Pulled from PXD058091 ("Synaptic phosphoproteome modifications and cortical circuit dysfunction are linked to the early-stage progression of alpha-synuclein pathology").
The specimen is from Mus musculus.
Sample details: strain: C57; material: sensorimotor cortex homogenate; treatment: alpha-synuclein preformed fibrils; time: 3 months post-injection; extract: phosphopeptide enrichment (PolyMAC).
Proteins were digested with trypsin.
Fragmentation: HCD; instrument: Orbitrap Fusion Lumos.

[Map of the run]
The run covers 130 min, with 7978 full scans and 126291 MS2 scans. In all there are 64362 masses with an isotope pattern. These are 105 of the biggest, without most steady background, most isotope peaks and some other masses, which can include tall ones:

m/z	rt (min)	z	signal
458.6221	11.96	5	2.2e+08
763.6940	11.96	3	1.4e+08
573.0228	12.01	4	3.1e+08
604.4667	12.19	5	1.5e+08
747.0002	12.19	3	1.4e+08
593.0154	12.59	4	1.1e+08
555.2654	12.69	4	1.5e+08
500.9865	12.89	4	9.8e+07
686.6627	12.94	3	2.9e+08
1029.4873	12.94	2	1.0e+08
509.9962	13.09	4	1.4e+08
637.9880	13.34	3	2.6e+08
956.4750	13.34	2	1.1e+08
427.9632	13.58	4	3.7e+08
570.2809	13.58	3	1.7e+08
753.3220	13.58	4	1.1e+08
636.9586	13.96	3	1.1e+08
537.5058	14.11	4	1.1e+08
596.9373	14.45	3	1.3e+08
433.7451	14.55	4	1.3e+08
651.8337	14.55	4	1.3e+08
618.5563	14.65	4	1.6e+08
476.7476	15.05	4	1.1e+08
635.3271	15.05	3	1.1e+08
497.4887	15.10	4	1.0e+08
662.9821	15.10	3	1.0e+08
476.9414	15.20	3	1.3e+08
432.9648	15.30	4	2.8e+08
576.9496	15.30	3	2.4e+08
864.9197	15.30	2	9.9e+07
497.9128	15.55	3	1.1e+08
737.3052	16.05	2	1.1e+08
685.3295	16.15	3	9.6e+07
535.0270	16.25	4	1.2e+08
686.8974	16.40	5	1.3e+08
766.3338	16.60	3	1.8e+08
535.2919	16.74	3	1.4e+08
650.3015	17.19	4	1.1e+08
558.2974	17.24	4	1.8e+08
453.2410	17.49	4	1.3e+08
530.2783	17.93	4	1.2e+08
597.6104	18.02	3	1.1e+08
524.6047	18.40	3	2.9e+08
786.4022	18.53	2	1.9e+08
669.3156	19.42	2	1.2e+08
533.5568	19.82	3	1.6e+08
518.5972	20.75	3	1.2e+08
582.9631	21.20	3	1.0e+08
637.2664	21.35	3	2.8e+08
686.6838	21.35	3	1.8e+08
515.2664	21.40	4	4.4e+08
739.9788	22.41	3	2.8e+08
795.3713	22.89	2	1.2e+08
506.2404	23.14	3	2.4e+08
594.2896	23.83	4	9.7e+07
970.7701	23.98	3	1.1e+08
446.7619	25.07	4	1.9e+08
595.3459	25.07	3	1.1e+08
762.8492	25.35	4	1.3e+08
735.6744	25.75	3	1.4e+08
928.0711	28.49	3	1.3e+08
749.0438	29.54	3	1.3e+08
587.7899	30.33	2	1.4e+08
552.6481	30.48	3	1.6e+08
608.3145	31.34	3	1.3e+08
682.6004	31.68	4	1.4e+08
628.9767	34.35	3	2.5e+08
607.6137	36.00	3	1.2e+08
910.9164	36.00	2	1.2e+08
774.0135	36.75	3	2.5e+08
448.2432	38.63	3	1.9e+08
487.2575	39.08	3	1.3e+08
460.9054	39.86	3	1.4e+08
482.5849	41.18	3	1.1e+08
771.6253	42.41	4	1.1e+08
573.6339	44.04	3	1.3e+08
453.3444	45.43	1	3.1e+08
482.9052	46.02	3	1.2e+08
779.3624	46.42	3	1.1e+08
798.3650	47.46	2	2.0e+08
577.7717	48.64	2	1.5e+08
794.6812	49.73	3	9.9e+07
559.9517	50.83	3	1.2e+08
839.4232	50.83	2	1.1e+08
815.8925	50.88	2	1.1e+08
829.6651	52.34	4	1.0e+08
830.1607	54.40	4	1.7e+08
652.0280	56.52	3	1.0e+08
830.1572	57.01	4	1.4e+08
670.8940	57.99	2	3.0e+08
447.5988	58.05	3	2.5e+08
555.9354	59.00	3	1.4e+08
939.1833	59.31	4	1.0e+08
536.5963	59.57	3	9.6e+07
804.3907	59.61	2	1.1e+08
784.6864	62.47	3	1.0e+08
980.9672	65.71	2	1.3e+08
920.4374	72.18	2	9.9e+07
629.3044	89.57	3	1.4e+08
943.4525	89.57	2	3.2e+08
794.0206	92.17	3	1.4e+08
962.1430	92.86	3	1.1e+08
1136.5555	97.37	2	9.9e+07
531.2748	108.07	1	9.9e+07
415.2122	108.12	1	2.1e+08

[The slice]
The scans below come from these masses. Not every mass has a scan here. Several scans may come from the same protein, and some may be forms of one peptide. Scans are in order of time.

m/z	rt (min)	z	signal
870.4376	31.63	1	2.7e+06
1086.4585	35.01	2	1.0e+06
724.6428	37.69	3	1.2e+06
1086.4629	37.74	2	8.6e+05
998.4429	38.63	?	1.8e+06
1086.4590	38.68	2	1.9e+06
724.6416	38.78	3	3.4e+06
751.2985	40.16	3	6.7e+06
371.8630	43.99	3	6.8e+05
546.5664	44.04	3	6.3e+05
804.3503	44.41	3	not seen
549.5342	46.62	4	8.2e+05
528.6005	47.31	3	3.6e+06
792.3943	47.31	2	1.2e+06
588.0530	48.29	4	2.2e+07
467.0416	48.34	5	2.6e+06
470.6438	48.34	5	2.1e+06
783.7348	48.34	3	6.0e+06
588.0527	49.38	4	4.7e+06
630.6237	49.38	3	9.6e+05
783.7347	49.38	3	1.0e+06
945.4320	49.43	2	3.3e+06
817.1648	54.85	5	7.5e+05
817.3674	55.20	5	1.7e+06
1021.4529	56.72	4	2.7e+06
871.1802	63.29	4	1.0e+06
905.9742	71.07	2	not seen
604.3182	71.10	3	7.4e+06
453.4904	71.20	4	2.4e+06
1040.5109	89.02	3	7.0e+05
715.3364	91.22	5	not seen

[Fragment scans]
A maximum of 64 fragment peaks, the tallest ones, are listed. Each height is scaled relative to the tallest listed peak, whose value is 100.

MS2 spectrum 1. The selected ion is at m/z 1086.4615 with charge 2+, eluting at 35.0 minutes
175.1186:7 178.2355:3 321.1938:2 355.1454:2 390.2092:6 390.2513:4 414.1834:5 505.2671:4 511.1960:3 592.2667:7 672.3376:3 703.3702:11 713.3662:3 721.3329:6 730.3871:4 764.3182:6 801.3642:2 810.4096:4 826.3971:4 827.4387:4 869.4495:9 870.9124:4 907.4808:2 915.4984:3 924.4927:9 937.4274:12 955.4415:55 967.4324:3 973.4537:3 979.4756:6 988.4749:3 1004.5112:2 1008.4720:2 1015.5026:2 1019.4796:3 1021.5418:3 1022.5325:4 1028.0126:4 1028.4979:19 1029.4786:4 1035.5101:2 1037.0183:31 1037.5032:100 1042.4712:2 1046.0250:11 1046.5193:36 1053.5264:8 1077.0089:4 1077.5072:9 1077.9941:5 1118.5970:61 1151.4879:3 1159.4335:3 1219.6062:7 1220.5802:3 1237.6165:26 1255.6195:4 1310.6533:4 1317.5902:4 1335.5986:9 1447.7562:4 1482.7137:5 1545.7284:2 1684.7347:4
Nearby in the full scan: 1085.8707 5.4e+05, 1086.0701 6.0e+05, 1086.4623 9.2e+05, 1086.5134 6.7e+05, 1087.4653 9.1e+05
Ions assigned: {"175.12": "y1 +R", "390.25": "y3 +SK", "505.27": "y4 +D", "703.37": "y6 +PT", "967.43": "y8 +PS(+79.97)", "1151.49": "y10 +PS", "1335.60": "y12 +PS", "1545.73": "y14 +PI", "869.45": "y8-H3PO4", "1053.53": "y10-H3PO4", "1237.62": "y12-H3PO4", "1317.59": "y12-H2O", "1447.76": "y14-H3PO4", "355.15": "b4-H3PO4"}
First choice: MGPS(+79.97)SSPIPSPSPS(+79.97)PTDSKR (speculative); MGPSSS(+79.97)PIPSPSPS(+79.97)PTDSKR (speculative); MGPSS(+79.97)SPIPSPSPS(+79.97)PTDSKR (speculative)

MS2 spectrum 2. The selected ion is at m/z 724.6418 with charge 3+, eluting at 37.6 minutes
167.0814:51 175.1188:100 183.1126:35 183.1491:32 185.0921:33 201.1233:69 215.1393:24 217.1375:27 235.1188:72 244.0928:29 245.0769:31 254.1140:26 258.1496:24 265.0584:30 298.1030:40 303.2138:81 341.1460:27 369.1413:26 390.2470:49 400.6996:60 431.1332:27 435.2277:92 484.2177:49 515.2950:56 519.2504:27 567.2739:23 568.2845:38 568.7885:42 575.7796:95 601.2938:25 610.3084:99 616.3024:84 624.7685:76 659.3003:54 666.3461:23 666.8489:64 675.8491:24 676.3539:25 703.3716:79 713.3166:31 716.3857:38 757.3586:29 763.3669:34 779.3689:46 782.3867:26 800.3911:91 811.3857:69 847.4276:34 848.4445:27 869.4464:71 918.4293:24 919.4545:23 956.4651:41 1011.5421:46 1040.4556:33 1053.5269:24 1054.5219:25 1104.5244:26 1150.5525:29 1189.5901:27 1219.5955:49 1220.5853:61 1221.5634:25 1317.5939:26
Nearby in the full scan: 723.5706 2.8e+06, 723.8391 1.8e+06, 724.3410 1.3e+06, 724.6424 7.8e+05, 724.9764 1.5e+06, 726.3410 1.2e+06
Ions assigned: {"175.12": "y1 +R", "303.21": "y2 +K", "390.25": "y3 +S", "703.37": "y6 +PTD", "484.22": "y8 2+ +PS(+79.97)", "757.36": "b8", "869.45": "y8-H3PO4", "435.23": "y8-H3PO4 2+", "1053.53": "y10-H3PO4", "1317.59": "y12-H3PO4", "659.30": "y12-H3PO4 2+", "1054.52": "y10-H3PO4 isotope"}
First choice: MGPSSSPIPS(+79.97)PSPS(+79.97)PTDSKR (good)

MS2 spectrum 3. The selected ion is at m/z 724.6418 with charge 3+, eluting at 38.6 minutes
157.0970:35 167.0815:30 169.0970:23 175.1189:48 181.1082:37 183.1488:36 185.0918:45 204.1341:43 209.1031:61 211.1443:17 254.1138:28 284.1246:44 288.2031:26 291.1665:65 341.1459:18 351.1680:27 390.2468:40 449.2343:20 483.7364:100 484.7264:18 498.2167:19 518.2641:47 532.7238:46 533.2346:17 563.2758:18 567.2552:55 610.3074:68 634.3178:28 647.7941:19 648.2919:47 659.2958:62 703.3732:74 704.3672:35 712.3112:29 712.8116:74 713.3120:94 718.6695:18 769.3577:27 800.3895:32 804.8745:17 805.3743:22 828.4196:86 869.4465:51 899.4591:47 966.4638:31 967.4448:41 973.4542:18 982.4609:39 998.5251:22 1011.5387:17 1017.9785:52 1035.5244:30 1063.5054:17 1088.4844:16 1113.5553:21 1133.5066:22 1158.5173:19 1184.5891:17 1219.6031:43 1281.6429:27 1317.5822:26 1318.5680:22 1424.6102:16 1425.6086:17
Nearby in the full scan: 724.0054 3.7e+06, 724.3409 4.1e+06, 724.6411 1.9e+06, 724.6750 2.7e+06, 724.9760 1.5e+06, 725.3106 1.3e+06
Same precursor as scan 2. A modification may sit on another residue here, which would move the fragments between the two sites. The peaks in common include that scan's y1, y3 and y6.
Ions assigned: {"175.12": "y1 +R", "390.25": "y3 +SK", "703.37": "y6 +PTD", "869.45": "y8-H3PO4", "1133.51": "y10-H3PO4", "567.26": "y10-H3PO4 2+", "1317.58": "y12-H3PO4", "659.30": "y12-H3PO4 2+"}
First choice: MGPSSSPIPSPS(+79.97)PS(+79.97)PTDSKR (good)
Probable second peptide in the scan: HAEQERDELADEIANSASGK (3+), giving y2 204.13, b2 209.10, y3 291.17, y5 449.23, y6 563.28, y7 634.32

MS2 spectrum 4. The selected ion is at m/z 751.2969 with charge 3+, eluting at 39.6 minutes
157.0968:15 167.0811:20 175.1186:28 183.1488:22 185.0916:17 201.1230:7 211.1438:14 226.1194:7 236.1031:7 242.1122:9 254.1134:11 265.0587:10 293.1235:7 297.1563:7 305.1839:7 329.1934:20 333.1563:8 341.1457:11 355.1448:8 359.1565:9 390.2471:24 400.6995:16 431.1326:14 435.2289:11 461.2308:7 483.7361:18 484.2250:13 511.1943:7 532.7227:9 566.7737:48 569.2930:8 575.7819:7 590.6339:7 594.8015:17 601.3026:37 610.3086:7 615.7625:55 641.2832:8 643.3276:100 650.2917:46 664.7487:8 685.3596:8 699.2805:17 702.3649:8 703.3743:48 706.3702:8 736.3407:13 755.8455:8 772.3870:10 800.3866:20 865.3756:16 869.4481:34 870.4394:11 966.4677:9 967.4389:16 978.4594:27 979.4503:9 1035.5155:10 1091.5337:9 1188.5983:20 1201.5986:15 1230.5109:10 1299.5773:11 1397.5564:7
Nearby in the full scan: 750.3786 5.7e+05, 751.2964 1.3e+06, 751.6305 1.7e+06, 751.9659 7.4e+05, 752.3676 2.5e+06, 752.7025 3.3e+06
Relative to scan 2, the neutral mass is about 79.97 Da heavier. Shared peaks include scan 2's y1, y3, y6 and y8 2+.
Ions assigned: {"175.12": "y1 +R", "390.25": "y3 +SK", "703.37": "y6 +PTD", "967.44": "y8 +PS(+79.97)", "484.23": "y8 2+", "685.36": "y6-H2O", "772.39": "y7-H3PO4", "869.45": "y8-H3PO4", "435.23": "y8-H3PO4 2+", "1397.56": "y12-H3PO4", "699.28": "y12-H3PO4 2+", "355.14": "b4-H2O", "242.11": "internal GPS", "359.16": "internal PSSS", "569.29": "internal PSSSPI"}
First choice: MGPSSSPIPS(+79.97)PS(+79.97)PS(+79.97)PTDSKR (fair)

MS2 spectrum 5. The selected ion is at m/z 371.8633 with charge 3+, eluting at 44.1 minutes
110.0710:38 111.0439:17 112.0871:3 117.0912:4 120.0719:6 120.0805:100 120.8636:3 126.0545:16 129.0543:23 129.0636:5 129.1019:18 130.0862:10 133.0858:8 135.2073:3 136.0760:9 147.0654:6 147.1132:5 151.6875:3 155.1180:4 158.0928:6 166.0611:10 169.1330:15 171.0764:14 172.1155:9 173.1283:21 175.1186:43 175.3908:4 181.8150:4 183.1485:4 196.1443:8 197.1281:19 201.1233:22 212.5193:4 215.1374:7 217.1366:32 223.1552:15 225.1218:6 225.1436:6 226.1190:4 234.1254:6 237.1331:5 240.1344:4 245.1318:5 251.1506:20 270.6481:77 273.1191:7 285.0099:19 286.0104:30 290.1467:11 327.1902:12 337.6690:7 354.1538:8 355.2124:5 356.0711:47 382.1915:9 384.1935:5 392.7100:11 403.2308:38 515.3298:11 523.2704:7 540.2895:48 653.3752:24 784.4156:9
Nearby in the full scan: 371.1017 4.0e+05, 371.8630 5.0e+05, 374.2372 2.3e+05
Ions assigned: {"175.12": "y1 +R", "290.15": "y2 +D", "403.23": "y3 +L", "540.29": "y4 +H", "270.65": "y4 2+", "653.38": "y5 +L", "327.19": "y5 2+", "784.42": "y6 +M", "392.71": "y6 2+", "158.09": "y1-NH3", "273.12": "y2-NH3", "384.19": "y6-NH3 2+", "382.19": "internal MLH", "110.07": "H immonium", "112.09": "R-NH3 immonium"}
First choice: ESLMLHLDR (firm)

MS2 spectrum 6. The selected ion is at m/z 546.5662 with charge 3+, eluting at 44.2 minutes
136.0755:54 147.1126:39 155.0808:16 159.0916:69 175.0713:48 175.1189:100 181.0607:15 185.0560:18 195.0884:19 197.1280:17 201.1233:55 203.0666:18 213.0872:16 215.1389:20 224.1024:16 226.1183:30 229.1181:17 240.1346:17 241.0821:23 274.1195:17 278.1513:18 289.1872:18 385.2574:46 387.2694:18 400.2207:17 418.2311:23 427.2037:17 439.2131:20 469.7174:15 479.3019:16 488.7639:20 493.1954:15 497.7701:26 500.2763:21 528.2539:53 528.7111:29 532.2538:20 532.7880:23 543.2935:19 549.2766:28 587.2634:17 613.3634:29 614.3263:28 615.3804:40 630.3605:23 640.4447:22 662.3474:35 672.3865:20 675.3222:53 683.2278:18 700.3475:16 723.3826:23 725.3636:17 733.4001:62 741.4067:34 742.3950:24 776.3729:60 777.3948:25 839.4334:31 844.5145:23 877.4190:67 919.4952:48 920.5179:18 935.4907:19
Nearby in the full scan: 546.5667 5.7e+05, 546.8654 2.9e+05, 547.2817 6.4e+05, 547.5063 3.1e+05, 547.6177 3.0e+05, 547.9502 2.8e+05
Ions assigned: {"175.12": "y1 +R", "427.20": "y3 +HD", "528.25": "y4 +T", "675.32": "y5 +F", "776.37": "y6 +T", "877.42": "y7 +T", "439.21": "y7 2+", "532.25": "y8 2+ +W", "203.07": "b2 +DS", "185.06": "b2-H2O", "175.07": "a2", "159.09": "W immonium"}
First choice: DSQEDWTTFTHDR (firm)

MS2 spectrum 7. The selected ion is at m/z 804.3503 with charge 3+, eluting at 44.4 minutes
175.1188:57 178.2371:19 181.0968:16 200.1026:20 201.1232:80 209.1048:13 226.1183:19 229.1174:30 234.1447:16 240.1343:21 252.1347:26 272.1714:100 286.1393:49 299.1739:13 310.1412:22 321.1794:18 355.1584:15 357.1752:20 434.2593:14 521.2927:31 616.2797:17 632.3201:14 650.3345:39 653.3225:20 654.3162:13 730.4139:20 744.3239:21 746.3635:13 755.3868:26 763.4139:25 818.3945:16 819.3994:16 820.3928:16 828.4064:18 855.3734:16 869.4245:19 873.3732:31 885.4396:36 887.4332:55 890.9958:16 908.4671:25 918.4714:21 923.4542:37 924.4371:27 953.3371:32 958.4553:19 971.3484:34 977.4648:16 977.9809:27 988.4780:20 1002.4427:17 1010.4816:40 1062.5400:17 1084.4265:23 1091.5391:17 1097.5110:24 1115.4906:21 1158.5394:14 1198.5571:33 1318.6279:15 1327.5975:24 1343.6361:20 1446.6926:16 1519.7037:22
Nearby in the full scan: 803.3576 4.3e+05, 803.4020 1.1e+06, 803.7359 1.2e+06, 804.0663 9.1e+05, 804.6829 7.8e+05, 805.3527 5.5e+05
Ions assigned: {"234.14": "y2 +SK", "321.18": "y3 +S", "434.26": "y4 +L", "521.29": "y5 +S", "650.33": "y6 +E", "763.41": "y7 +L", "923.45": "y8 +C(+57.02)", "1010.48": "y9 +S", "1097.51": "y10 +S", "1198.56": "y11 +T", "1327.60": "y12 +E", "971.35": "b8", "1084.43": "b9 +I", "632.32": "y6-H2O", "744.32": "b7-H3PO4", "873.37": "b8-H3PO4", "953.34": "b8-H2O", "1115.49": "b10-H3PO4"}
First choice: ESSRSS(+79.97)QEIETSSC(+57.02)LESLSSK (speculative); ESSRS(+79.97)SQEIETSSC(+57.02)LESLSSK (speculative); ESS(+79.97)RSSQEIETSSC(+57.02)LESLSSK (speculative); ES(+79.97)SRSSQEIETSSC(+57.02)LESLSSK (speculative)
Probable second peptide in the scan: DLGAVAQVHAENGDIVEEEQKR (3+), giving y1 175.12, b2 229.12, b3 286.14, b4 357.18, y6 818.39, b11 1091.54

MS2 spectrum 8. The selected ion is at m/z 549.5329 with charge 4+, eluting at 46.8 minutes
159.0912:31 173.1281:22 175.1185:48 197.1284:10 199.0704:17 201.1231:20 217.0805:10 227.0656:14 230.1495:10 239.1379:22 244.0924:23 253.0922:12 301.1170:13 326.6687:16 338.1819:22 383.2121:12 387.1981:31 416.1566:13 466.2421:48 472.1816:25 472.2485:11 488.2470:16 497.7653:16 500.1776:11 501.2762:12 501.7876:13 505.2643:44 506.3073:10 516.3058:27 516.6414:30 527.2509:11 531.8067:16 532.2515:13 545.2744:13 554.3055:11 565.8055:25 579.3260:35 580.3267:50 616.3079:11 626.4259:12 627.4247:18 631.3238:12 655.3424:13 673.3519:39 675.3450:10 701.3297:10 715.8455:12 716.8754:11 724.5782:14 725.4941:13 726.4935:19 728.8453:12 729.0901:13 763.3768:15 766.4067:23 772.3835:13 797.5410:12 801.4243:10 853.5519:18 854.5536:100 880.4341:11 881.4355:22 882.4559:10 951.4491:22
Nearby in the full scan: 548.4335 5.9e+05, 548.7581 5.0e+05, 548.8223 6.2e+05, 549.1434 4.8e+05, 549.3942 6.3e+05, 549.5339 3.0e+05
Ions assigned: {"175.12": "y1 +R", "387.20": "y3 +PD", "488.25": "y4 +T", "616.31": "y5 +Q", "763.38": "y6 +F", "951.45": "y8 +ST", "715.85": "y12 2+", "772.38": "y13 2+ +L", "505.26": "b5", "326.67": "b6 2+ +F", "383.21": "b7 2+ +L", "497.77": "b9 2+ +TQ", "554.31": "b10 2+ +L", "716.88": "b13 2+ +HST", "545.27": "precursor-NH3 4+", "338.18": "internal LHS", "466.24": "internal QLHS"}
First choice: GGRPHFLTQLHSTFQTPDR (firm)

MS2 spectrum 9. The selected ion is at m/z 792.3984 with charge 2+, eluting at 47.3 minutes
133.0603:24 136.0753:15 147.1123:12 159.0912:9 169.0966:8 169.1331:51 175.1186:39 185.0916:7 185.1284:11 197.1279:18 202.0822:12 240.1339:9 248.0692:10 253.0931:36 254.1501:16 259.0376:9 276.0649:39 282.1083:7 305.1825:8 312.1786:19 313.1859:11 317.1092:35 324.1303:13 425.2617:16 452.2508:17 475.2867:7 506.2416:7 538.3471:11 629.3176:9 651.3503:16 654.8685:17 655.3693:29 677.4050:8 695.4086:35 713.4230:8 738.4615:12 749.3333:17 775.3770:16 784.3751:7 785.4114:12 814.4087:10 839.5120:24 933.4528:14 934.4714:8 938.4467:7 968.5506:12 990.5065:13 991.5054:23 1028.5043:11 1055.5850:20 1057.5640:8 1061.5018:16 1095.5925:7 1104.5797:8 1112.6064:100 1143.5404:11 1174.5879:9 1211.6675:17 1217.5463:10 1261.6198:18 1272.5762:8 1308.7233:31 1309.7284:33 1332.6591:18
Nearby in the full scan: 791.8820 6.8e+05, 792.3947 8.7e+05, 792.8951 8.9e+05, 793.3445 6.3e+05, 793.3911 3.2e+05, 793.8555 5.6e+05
Ions assigned: {"175.12": "y1 +R", "312.18": "y2 +H", "425.26": "y3 +I", "538.35": "y4 +I", "738.46": "y6 +SL", "839.51": "y7 +T", "968.55": "y8 +E", "1055.59": "y9 +S", "1112.61": "y10 +G", "1211.67": "y11 +V", "1308.72": "y12 +P", "654.87": "y12 2+", "276.06": "b2 +DC(+57.02)", "1095.59": "y10-NH3", "248.07": "a2", "254.15": "internal PVG", "1309.73": "y12 isotope"}
First choice: DC(+57.02)PVGSETSLIIHR (firm)
Probable second peptide in the scan: SNDYIGGC(+57.02)QLGISAK (2+), giving y1 147.11, b2 202.08, y3 305.18, b3 317.11, y5 475.29, y10 990.51

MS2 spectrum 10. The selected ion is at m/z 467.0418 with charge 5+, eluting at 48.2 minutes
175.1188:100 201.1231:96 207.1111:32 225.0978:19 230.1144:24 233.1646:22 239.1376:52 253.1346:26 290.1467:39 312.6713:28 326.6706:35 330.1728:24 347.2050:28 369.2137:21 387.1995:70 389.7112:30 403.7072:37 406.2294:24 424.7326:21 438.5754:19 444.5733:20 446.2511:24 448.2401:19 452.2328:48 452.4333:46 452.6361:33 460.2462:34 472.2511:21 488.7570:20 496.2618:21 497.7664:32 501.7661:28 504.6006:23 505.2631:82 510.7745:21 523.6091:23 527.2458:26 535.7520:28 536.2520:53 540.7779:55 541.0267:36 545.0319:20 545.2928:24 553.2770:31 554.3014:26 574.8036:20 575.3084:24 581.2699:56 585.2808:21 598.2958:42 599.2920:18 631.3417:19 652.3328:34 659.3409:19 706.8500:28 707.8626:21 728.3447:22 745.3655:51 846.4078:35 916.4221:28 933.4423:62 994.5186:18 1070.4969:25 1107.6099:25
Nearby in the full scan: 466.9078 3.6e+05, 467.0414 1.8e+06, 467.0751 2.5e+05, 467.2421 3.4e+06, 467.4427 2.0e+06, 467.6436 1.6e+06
Ions assigned: {"175.12": "y1 +R", "290.15": "y2 +D", "387.20": "y3 +P", "598.30": "y5 +QT(-18.01)", "745.37": "y6 +F", "846.41": "y7 +T", "933.44": "y8 +S", "1070.50": "y9 +H", "535.75": "y9 2+", "706.85": "y12 2+ +TQL", "659.34": "b7", "330.17": "b7 2+", "403.71": "b8 2+ +F", "460.25": "b9 2+ +L", "510.77": "b10 2+ +T", "574.80": "b11 2+ +Q", "631.34": "b12 2+ +L", "452.23": "y4-H2O", "581.27": "y5-NH3", "728.34": "y6-NH3", "916.42": "y8-NH3", "527.25": "y9-NH3 2+", "501.77": "b10-H2O 2+", "225.10": "internal HS", "230.11": "internal TQ", "448.24": "internal GRPH", "575.31": "b11 2+ isotope"}
First choice: GPGGRPHFLTQLHSTFQT(-18.01)PDR (good)

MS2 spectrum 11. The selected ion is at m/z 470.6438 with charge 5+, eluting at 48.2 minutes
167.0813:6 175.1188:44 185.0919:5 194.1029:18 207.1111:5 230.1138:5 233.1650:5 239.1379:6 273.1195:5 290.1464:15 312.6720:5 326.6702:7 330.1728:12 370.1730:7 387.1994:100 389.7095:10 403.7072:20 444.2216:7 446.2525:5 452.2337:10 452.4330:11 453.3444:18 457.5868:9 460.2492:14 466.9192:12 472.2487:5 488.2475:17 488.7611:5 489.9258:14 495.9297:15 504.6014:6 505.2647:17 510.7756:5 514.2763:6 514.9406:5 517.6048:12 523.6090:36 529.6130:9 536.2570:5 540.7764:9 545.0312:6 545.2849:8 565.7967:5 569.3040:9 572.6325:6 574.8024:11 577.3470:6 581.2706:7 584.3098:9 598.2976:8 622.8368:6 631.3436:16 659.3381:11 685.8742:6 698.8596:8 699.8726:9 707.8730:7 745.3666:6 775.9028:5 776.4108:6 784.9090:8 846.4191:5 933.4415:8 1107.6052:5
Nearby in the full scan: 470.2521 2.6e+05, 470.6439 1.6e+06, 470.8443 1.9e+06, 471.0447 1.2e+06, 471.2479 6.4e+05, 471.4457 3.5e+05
Against scan 10, the neutral mass is about 18.01 Da heavier. Shared peaks include scan 10's b8 2+, b9 2+, b10 2+, b11 2+, b12 2+, y1, y2 and y3.
Ions assigned: {"175.12": "y1 +R", "290.15": "y2 +D", "387.20": "y3 +P", "194.10": "y3 2+", "488.25": "y4 +T", "659.34": "b7", "330.17": "b7 2+", "403.71": "b8 2+ +F", "460.25": "b9 2+ +L", "510.78": "b10 2+ +T", "574.80": "b11 2+ +Q", "631.34": "b12 2+ +L", "699.87": "b13 2+ +H", "466.92": "b13 3+", "495.93": "b14 3+ +S", "529.61": "b15 3+ +T", "273.12": "y2-NH3", "370.17": "y3-NH3", "598.30": "y5-H2O", "745.37": "y6-H2O", "846.42": "y7-H2O", "933.44": "y8-H2O", "565.80": "b11-H2O 2+", "622.84": "b12-NH3 2+", "784.91": "b15-H2O 2+", "230.11": "internal TQ"}
First choice: GPGGRPHFLTQLHSTFQTPDR (firm)

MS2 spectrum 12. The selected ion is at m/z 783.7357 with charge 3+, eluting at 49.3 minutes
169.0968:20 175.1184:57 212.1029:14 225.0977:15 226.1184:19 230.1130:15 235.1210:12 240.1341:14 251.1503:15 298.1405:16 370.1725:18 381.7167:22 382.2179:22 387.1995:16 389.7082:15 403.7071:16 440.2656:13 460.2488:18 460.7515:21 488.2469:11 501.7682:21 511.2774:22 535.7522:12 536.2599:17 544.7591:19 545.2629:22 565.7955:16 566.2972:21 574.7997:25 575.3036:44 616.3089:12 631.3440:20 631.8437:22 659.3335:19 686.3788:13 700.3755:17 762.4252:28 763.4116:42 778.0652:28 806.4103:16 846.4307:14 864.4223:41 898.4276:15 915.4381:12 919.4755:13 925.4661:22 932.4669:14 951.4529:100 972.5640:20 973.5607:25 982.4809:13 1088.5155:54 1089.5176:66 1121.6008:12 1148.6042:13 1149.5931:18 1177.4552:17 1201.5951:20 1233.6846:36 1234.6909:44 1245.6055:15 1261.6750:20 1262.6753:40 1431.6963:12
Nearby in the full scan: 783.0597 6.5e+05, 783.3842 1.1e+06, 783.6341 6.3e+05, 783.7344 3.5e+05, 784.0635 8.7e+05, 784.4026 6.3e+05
The same neutral mass as scan 11, at another charge. Shared peaks include that scan's b7, b8 2+, b9 2+, b11 2+, b12 2+, y1, y3 and y4.
Ions assigned: {"175.12": "y1 +R", "387.20": "y3 +PD", "488.25": "y4 +T", "616.31": "y5 +Q", "864.42": "y7 +TF", "951.45": "y8 +S", "1088.52": "y9 +H", "544.76": "y9 2+", "1201.60": "y10 +L", "212.10": "b3 +GPG", "659.33": "b7", "806.41": "b8 +F", "403.71": "b8 2+", "460.25": "b9 2+ +L", "1148.60": "b11 +TQ", "574.80": "b11 2+", "1261.68": "b12 +L", "631.34": "b12 2+", "370.17": "y3-NH3", "535.75": "y9-H2O 2+", "501.77": "b10-H2O 2+", "565.80": "b11-H2O 2+", "1233.68": "a12", "778.07": "precursor-NH3 3+", "225.10": "internal HS", "230.11": "internal TQ", "235.12": "internal PH", "251.15": "internal LH", "545.26": "y9 2+ isotope", "566.30": "b11-H2O 2+ isotope", "631.84": "b12 2+ isotope", "1089.52": "y9 isotope", "1234.69": "a12 isotope"}
First choice: GPGGRPHFLTQLHSTFQTPDR (firm)

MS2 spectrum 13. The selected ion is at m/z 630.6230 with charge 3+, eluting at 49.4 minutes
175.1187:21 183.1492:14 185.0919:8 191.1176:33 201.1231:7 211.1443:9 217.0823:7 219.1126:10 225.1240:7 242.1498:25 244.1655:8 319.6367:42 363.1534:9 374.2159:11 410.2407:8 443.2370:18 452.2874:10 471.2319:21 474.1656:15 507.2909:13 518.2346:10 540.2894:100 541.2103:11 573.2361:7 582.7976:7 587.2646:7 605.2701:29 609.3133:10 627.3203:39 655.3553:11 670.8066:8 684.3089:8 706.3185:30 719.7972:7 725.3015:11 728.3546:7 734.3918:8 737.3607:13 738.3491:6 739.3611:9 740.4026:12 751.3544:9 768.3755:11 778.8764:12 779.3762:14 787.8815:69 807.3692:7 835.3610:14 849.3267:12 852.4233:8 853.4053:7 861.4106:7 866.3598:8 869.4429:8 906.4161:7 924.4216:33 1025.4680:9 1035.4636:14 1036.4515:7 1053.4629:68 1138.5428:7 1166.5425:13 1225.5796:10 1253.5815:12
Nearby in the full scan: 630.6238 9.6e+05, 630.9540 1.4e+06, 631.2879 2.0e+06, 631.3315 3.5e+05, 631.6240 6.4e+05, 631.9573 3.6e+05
Ions assigned: {"244.17": "y2 +PK", "605.27": "y5 +PPS(+79.97)", "706.32": "y6 +T", "719.80": "y12 2+", "242.15": "b2 +LQ", "452.29": "b4 +PL", "410.24": "y4-H3PO4", "507.29": "y5-H3PO4", "587.26": "y5-H2O", "768.38": "y7-H3PO4", "849.33": "y7-NH3", "670.81": "y12-H3PO4 2+", "225.12": "b2-NH3", "779.38": "b7-NH3", "1166.54": "b10-H2O", "474.17": "internal PSC(+57.02)E", "573.24": "internal PSC(+57.02)EV"}
First choice: LQPLPSC(+57.02)EVC(+57.02)TPPS(+79.97)PK (good)

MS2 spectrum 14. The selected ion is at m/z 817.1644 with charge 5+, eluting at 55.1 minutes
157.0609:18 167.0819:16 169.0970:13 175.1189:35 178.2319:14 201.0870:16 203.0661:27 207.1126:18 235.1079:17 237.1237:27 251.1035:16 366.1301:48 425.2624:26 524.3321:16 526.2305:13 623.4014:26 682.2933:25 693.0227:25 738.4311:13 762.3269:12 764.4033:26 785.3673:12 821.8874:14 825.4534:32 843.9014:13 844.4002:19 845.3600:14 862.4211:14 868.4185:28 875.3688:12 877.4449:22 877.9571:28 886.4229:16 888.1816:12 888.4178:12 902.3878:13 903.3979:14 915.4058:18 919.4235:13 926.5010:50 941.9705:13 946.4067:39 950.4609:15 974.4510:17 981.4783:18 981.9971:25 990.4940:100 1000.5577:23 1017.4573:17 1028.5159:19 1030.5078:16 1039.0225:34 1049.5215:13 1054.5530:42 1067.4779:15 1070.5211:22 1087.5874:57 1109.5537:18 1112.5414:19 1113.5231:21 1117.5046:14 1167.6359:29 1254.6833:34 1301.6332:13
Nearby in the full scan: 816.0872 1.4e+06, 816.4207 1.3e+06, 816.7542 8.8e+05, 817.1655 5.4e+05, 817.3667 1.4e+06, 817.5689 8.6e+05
Ions assigned: {"175.12": "y1 +R", "425.26": "y3 +IH", "524.33": "y4 +V", "623.40": "y5 +V", "738.43": "y6 +D", "825.45": "y7 +S", "926.50": "y8 +T", "1054.55": "y9 +Q", "1167.64": "y10 +L", "1254.68": "y11 +S", "877.44": "y16 2+", "941.97": "y17 2+ +E", "990.49": "y18 2+ +P", "1039.02": "y19 2+ +P", "693.02": "y19 3+", "203.07": "b2 +SD", "366.13": "b3 +Y", "981.48": "y18-H2O 2+", "982.00": "y18-NH3 2+", "1030.51": "y19-NH3 2+", "1113.52": "y20-H2O 2+", "1301.63": "y25-H3PO4 2+", "875.37": "b17-H2O 2+", "169.10": "internal AP", "207.11": "internal YA-CO", "235.11": "internal YA", "251.10": "internal YS"}
First choice: SDYATYSNSNHAAPSSNAS(+79.97)PPEGFASHSLQTSDVVIHR (tentative); SDYATYSNSNHAAPS(+79.97)SNASPPEGFASHSLQTSDVVIHR (speculative); SDYATYSNSNHAAPSS(+79.97)NASPPEGFASHSLQTSDVVIHR (speculative); SDYATYS(+79.97)NSNHAAPSSNASPPEGFASHSLQTSDVVIHR (speculative)

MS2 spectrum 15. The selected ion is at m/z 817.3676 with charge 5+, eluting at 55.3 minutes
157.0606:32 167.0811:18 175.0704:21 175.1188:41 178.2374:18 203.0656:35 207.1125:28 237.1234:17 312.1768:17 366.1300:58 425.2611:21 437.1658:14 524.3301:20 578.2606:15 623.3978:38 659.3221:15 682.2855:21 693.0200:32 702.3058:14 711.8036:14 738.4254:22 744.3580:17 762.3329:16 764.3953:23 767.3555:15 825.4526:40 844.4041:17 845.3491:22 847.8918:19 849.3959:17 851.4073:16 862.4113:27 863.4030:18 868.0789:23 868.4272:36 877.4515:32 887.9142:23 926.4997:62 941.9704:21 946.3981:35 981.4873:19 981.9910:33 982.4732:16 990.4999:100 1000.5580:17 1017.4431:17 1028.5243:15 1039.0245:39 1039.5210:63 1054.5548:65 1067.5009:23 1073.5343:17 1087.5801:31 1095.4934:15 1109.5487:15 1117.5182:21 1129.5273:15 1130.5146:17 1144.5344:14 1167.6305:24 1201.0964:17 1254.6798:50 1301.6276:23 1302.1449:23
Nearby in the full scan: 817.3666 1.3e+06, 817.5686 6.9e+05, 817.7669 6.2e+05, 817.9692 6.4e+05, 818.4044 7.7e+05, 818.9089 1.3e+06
Ions assigned: {"175.12": "y1 +R", "312.18": "y2 +H", "425.26": "y3 +I", "524.33": "y4 +V", "623.40": "y5 +V", "738.43": "y6 +D", "825.45": "y7 +S", "926.50": "y8 +T", "1054.55": "y9 +Q", "1254.68": "y11 +SL", "877.45": "y16 2+", "941.97": "y17 2+ +E", "990.50": "y18 2+ +P", "1039.02": "y19 2+ +P", "693.02": "y19 3+", "203.07": "b2 +SD", "366.13": "b3 +Y", "437.17": "b4 +A", "981.49": "y18-H2O 2+", "981.99": "y18-NH3 2+", "1073.53": "y20-H3PO4 2+", "1301.63": "y25-H3PO4 2+", "175.07": "a2", "1039.52": "y19 2+ isotope"}
First choice: SDYATYSNSNHAAPSSNAS(+79.97)PPEGFASHSLQTSDVVIHR via the M+1 peak (good)

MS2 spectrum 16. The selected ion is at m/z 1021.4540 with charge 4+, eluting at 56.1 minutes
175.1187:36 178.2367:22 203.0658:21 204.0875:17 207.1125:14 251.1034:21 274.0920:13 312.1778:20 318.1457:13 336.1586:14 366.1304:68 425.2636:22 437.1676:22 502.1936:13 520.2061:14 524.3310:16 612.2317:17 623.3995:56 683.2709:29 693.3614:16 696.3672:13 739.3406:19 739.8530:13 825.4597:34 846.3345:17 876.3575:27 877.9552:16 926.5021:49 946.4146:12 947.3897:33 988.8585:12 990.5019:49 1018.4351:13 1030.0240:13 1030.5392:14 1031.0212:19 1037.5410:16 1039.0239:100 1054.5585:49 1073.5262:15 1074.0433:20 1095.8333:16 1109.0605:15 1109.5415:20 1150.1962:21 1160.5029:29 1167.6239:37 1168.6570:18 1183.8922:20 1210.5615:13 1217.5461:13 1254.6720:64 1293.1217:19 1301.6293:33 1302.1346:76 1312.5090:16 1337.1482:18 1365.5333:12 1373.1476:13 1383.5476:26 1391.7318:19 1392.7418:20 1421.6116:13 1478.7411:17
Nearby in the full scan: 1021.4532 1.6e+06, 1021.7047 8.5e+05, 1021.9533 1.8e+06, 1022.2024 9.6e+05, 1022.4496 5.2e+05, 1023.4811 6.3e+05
Ions assigned: {"175.12": "y1 +R", "312.18": "y2 +H", "425.26": "y3 +I", "524.33": "y4 +V", "623.40": "y5 +V", "825.46": "y7 +SD", "926.50": "y8 +T", "1054.56": "y9 +Q", "1254.67": "y11 +SL", "1391.73": "y12 +H", "696.37": "y12 2+", "990.50": "y18 2+", "1039.02": "y19 2+ +P", "203.07": "b2 +SD", "366.13": "b3 +Y", "437.17": "b4 +A", "1037.54": "y9-NH3", "1030.02": "y19-H2O 2+", "1073.53": "y20-H3PO4 2+", "1109.06": "y21-H3PO4 2+", "1301.63": "y25-H3PO4 2+", "1337.15": "y26-H3PO4 2+", "520.21": "b5-H2O", "683.27": "b6-H2O", "612.23": "b11-NH3 2+", "1365.53": "b13-NH3", "251.10": "internal YS", "1302.13": "y25-H3PO4 2+ isotope", "1392.74": "y12 isotope"}
First choice: SDYATYSNSNHAAPSSNAS(+79.97)PPEGFASHSLQTSDVVIHR via the M+1 peak (good)

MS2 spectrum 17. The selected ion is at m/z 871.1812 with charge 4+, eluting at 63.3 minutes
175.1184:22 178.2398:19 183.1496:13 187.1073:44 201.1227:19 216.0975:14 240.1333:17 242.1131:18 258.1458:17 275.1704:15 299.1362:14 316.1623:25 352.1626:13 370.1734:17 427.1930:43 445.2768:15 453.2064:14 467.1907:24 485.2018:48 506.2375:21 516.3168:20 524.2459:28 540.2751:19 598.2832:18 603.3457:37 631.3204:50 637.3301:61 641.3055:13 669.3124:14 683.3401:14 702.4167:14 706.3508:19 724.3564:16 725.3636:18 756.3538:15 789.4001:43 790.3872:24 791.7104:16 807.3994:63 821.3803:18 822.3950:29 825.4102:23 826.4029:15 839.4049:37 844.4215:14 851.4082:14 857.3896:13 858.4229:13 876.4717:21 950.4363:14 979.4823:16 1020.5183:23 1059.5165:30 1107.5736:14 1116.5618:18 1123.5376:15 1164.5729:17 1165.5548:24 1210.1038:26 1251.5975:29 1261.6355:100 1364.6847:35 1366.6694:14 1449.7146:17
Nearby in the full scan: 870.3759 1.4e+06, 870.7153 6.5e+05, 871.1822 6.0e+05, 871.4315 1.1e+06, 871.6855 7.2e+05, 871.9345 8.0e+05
Ions assigned: {"275.17": "y2 +QK", "445.28": "y4 +GL", "516.32": "y5 +A", "603.35": "y6 +S", "702.42": "y7 +V", "876.47": "y9 +SS", "1020.52": "y11 +GS", "1107.57": "y12 +S", "1164.57": "y13 +G", "1261.64": "y14 +P", "631.32": "y14 2+", "1449.71": "y16 +ST", "725.36": "y16 2+", "1059.52": "y23 2+", "352.16": "b3 +DVH", "453.21": "b4 +T", "524.25": "b5 +A", "637.33": "b6 +L", "724.36": "b7 +S", "825.41": "b8 +T", "979.48": "b10 +PG", "1123.54": "b12 +SG", "1251.60": "b13 +Q", "1364.68": "b14 +L", "258.15": "y2-NH3", "506.24": "b5-H2O", "706.35": "b7-H2O", "807.40": "b8-H2O", "858.42": "b18-H2O 2+", "187.11": "a2", "201.12": "internal LS", "216.10": "internal TN", "242.11": "internal PGS", "299.14": "internal PGSG", "370.17": "internal PGTN", "427.19": "internal PGSGQ", "485.20": "internal PGTND", "540.28": "internal PGSGQL", "598.28": "internal PGTNDL"}
First choice: DVHTALSTPGSGQLPGTNDLASTPGSGSSSVSAGLQK (firm)

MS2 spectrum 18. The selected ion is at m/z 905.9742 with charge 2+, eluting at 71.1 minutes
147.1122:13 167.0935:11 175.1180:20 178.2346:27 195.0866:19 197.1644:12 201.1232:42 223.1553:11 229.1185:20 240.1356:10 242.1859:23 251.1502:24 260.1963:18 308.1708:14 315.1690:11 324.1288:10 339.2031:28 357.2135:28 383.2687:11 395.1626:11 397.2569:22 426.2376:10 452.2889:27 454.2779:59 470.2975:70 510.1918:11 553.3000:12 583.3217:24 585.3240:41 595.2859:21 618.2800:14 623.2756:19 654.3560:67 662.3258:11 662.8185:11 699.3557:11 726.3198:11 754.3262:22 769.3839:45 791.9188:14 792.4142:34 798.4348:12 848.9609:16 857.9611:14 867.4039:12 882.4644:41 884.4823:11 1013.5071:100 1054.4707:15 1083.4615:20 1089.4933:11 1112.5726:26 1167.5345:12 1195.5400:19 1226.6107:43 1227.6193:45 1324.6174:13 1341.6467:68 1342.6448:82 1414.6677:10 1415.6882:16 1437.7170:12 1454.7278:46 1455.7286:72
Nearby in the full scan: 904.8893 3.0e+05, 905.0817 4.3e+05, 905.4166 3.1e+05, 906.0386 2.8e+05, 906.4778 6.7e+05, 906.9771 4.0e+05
Ions assigned: {"147.11": "y1 +K", "260.20": "y2 +I", "397.26": "y3 +H", "454.28": "y4 +G", "583.32": "y5 +E", "654.36": "y6 +A", "769.38": "y7 +D", "882.46": "y8 +L", "1013.51": "y9 +M", "1112.57": "y10 +V", "1226.61": "y11 +N", "1341.65": "y12 +D", "1454.73": "y13 +L", "791.92": "y14 2+ +K", "229.12": "b2 +DL", "357.21": "b3 +K", "470.30": "b4 +L", "585.32": "b5 +D", "798.43": "b7 +NV", "242.19": "y2-H2O", "1324.62": "y12-NH3", "662.33": "y12-H2O 2+", "662.82": "y12-NH3 2+", "1437.72": "y13-NH3", "339.20": "b3-H2O", "452.29": "b4-H2O", "201.12": "a2", "167.09": "internal GH-CO", "195.09": "internal GH", "223.16": "internal HI-CO", "251.15": "internal HI", "308.17": "internal GHI", "324.13": "internal EGH", "1227.62": "y11 isotope", "1342.64": "y12 isotope", "1455.73": "y13 isotope"}
First choice: DLKLDNVMLDAEGHIK (firm)

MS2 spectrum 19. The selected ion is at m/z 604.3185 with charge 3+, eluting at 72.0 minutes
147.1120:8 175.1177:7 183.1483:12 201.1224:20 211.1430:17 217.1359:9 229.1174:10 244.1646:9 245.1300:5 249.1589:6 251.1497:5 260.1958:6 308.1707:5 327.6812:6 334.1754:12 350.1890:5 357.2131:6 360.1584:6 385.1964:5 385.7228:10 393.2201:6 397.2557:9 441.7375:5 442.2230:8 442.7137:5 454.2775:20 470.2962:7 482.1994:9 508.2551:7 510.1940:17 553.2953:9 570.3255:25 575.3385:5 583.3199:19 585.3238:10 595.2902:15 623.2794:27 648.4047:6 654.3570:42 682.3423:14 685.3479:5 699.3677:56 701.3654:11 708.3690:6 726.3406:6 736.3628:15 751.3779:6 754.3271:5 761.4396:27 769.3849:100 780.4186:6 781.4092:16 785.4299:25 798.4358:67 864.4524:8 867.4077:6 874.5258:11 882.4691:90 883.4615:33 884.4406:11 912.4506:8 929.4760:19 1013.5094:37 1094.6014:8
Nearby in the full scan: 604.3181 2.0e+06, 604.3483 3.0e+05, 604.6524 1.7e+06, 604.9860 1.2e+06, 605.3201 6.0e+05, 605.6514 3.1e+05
Same neutral mass as scan 18, in a different charge state. Recurring here: that scan's y2, y3, y4, y5, y6, y7, y8 and y9.
Ions assigned: {"147.11": "y1 +K", "260.20": "y2 +I", "397.26": "y3 +H", "454.28": "y4 +G", "583.32": "y5 +E", "654.36": "y6 +A", "327.68": "y6 2+", "769.38": "y7 +D", "385.20": "y7 2+", "882.47": "y8 +L", "441.74": "y8 2+", "1013.51": "y9 +M", "229.12": "b2 +DL", "357.21": "b3 +K", "470.30": "b4 +L", "585.32": "b5 +D", "699.37": "b6 +N", "350.19": "b6 2+", "798.44": "b7 +V", "929.48": "b8 +M", "751.38": "y7-H2O", "864.45": "y8-H2O", "682.34": "b6-NH3", "780.42": "b7-H2O", "781.41": "b7-NH3", "912.45": "b8-NH3", "201.12": "a2", "217.14": "internal ML-CO", "245.13": "internal ML", "251.15": "internal HI", "308.17": "internal GHI", "360.16": "internal MLD"}
First choice: DLKLDNVMLDAEGHIK (firm)

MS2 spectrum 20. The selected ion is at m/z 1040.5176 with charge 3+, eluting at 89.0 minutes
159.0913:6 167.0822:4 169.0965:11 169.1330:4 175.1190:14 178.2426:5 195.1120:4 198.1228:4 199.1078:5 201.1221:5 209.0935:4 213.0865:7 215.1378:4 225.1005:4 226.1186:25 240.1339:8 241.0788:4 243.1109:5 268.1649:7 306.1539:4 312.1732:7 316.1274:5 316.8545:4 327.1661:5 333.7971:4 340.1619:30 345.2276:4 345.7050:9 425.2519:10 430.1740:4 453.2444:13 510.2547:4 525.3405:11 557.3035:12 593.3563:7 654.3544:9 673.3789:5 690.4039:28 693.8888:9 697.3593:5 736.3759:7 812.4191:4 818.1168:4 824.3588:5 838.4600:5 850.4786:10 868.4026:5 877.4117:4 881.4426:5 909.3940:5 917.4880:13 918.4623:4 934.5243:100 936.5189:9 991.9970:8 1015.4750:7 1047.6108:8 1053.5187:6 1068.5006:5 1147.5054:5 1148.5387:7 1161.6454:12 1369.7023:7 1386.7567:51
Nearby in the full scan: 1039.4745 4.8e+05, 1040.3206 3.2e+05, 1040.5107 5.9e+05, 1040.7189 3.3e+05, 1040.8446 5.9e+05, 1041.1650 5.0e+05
Ions assigned: {"175.12": "y1 +R", "312.17": "y2 +H", "593.36": "y5 +PAL", "690.40": "y6 +P", "345.71": "y6 2+", "934.52": "y8 +PF", "1047.61": "y9 +L", "1161.65": "y10 +N", "1386.76": "y12 +PQ", "693.89": "y12 2+", "316.13": "b2 +WE", "430.17": "b3 +N", "673.38": "y6-NH3", "917.49": "y8-NH3", "909.39": "b8-H3PO4", "169.10": "internal AP", "195.11": "internal PP", "198.12": "internal PQ-CO", "201.12": "internal SL", "226.12": "internal PQ", "240.13": "internal APA", "243.11": "internal NQ", "268.16": "internal PAV", "327.17": "internal PQT", "340.16": "internal PQN", "453.24": "internal PQNL", "159.09": "W immonium"}
First choice: WENQGS(+79.97)PQTSLSAPAVPQNLPFPPALHR (tentative); WENQGSPQTSLS(+79.97)APAVPQNLPFPPALHR (speculative); WENQGSPQTS(+79.97)LSAPAVPQNLPFPPALHR (speculative)

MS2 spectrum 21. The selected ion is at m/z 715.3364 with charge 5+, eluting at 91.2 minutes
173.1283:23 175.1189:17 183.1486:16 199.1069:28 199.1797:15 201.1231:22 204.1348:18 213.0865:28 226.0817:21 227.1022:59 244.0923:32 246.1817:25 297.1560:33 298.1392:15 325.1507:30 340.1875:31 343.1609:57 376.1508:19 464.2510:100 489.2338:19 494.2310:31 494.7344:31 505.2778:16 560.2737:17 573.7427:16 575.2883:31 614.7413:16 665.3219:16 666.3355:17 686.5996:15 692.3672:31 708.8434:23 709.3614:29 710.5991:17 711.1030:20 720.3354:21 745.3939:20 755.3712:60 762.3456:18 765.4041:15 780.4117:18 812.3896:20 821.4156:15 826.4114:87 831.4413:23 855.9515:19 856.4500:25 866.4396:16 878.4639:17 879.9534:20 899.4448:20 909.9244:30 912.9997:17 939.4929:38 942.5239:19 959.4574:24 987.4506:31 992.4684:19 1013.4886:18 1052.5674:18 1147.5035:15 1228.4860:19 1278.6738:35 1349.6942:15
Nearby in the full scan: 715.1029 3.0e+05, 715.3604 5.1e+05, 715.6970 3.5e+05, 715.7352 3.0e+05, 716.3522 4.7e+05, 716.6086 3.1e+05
Ions assigned: {"204.13": "y2 +GK", "464.25": "y4 +PY", "755.37": "y6 +YQ", "826.41": "y7 +A", "939.49": "y8 +I", "1052.57": "y9 +I", "1278.67": "y11 +PE", "1349.69": "y12 +A", "959.46": "y16 2+", "244.09": "b2 +EN", "343.16": "b3 +V", "575.29": "y5-NH3", "226.08": "b2-H2O", "325.15": "b3-H2O", "298.14": "internal APE", "340.19": "internal PEI"}
First choice: ENVFPGSTTRTFC(+57.02)GTPDY(+79.97)IAPEIIAYQPYGK (tentative); ENVFPGSTTRTFC(+57.02)GT(+79.97)PDYIAPEIIAYQPYGK (speculative); ENVFPGS(+79.97)TTRTFC(+57.02)GTPDYIAPEIIAYQPYGK (speculative); ENVFPGST(+79.97)TRTFC(+57.02)GTPDYIAPEIIAYQPYGK (speculative)

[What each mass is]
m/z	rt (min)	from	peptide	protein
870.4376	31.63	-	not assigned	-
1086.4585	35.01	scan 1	MGPS(+79.97)SSPIPSPSPS(+79.97)PTDSKR (site uncertain)	Prkcg
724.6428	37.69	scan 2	MGPSSSPIPS(+79.97)PSPS(+79.97)PTDSKR	Prkcg
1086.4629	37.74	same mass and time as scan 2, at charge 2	MGPSSSPIPS(+79.97)PSPS(+79.97)PTDSKR	Prkcg
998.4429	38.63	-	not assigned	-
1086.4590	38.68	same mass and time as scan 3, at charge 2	MGPSSSPIPSPS(+79.97)PS(+79.97)PTDSKR	Prkcg
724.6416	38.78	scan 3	MGPSSSPIPSPS(+79.97)PS(+79.97)PTDSKR	Prkcg
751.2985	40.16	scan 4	MGPSSSPIPS(+79.97)PS(+79.97)PS(+79.97)PTDSKR (uncertain)	Prkcg, if the peptide is right
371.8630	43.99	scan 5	ESLMLHLDR	Sipa1l1
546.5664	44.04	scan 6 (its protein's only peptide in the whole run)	DSQEDWTTFTHDR	Inppl1 (rests on one peptide)
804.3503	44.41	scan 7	ESSRSS(+79.97)QEIETSSC(+57.02)LESLSSK (site uncertain)	Sipa1l1
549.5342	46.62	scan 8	GGRPHFLTQLHSTFQTPDR	Prkcg
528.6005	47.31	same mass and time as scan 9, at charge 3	DC(+57.02)PVGSETSLIIHR	Magi2
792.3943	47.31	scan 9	DC(+57.02)PVGSETSLIIHR	Magi2
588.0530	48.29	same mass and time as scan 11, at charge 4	GPGGRPHFLTQLHSTFQTPDR	Prkcg
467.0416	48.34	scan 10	GPGGRPHFLTQLHSTFQT(-18.01)PDR	Prkcg
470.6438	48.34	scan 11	GPGGRPHFLTQLHSTFQTPDR	Prkcg
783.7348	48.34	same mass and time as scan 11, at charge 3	GPGGRPHFLTQLHSTFQTPDR	Prkcg
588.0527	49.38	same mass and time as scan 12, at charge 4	GPGGRPHFLTQLHSTFQTPDR	Prkcg
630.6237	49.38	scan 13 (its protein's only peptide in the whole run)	LQPLPSC(+57.02)EVC(+57.02)TPPS(+79.97)PK	Rgs19 (rests on one peptide)
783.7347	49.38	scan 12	GPGGRPHFLTQLHSTFQTPDR	Prkcg
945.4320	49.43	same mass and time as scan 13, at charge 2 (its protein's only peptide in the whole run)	LQPLPSC(+57.02)EVC(+57.02)TPPS(+79.97)PK	Rgs19 (rests on one peptide)
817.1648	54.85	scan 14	SDYATYSNSNHAAPSSNAS(+79.97)PPEGFASHSLQTSDVVIHR (only a guess)	Magi2, if the peptide is right
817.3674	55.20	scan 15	SDYATYSNSNHAAPSSNAS(+79.97)PPEGFASHSLQTSDVVIHR via the M+1 peak	Magi2
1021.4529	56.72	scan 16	SDYATYSNSNHAAPSSNAS(+79.97)PPEGFASHSLQTSDVVIHR via the M+1 peak	Magi2
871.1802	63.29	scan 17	DVHTALSTPGSGQLPGTNDLASTPGSGSSSVSAGLQK	Dab2ip
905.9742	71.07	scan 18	DLKLDNVMLDAEGHIK	Prkcg
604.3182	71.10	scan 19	DLKLDNVMLDAEGHIK	Prkcg
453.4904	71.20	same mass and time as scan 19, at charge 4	DLKLDNVMLDAEGHIK	Prkcg
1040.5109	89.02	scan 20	WENQGS(+79.97)PQTSLSAPAVPQNLPFPPALHR (site uncertain)	Magi2
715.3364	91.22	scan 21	ENVFPGSTTRTFC(+57.02)GTPDY(+79.97)IAPEIIAYQPYGK (only a guess)	Prkcg, if the peptide is right

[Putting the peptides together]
- Scans 1, 2, 3, 8, 10, 11, 12, 18 and 19: 4 peptides of Protein kinase C gamma type (Prkcg, P63318). These scans cover residues 317-336, 409-429 and 480-495 of its 697 residues. Scans 4 and 21 may belong here too.
- Scans 5 and 7: 2 peptides of Signal-induced proliferation-associated 1-like protein 1 (Sipa1l1, Q8C0T5). These scans cover residues 92-112 and 468-476 of its 1782 residues.
- Scans 9, 15, 16 and 20: 3 peptides of Membrane-associated guanylate kinase, WW and PDZ domain-containing protein 2 (Magi2, Q9WVQ1). These scans cover residues 667-680, 697-724 and 887-924 of its 1275 residues. Scan 14 may belong here too.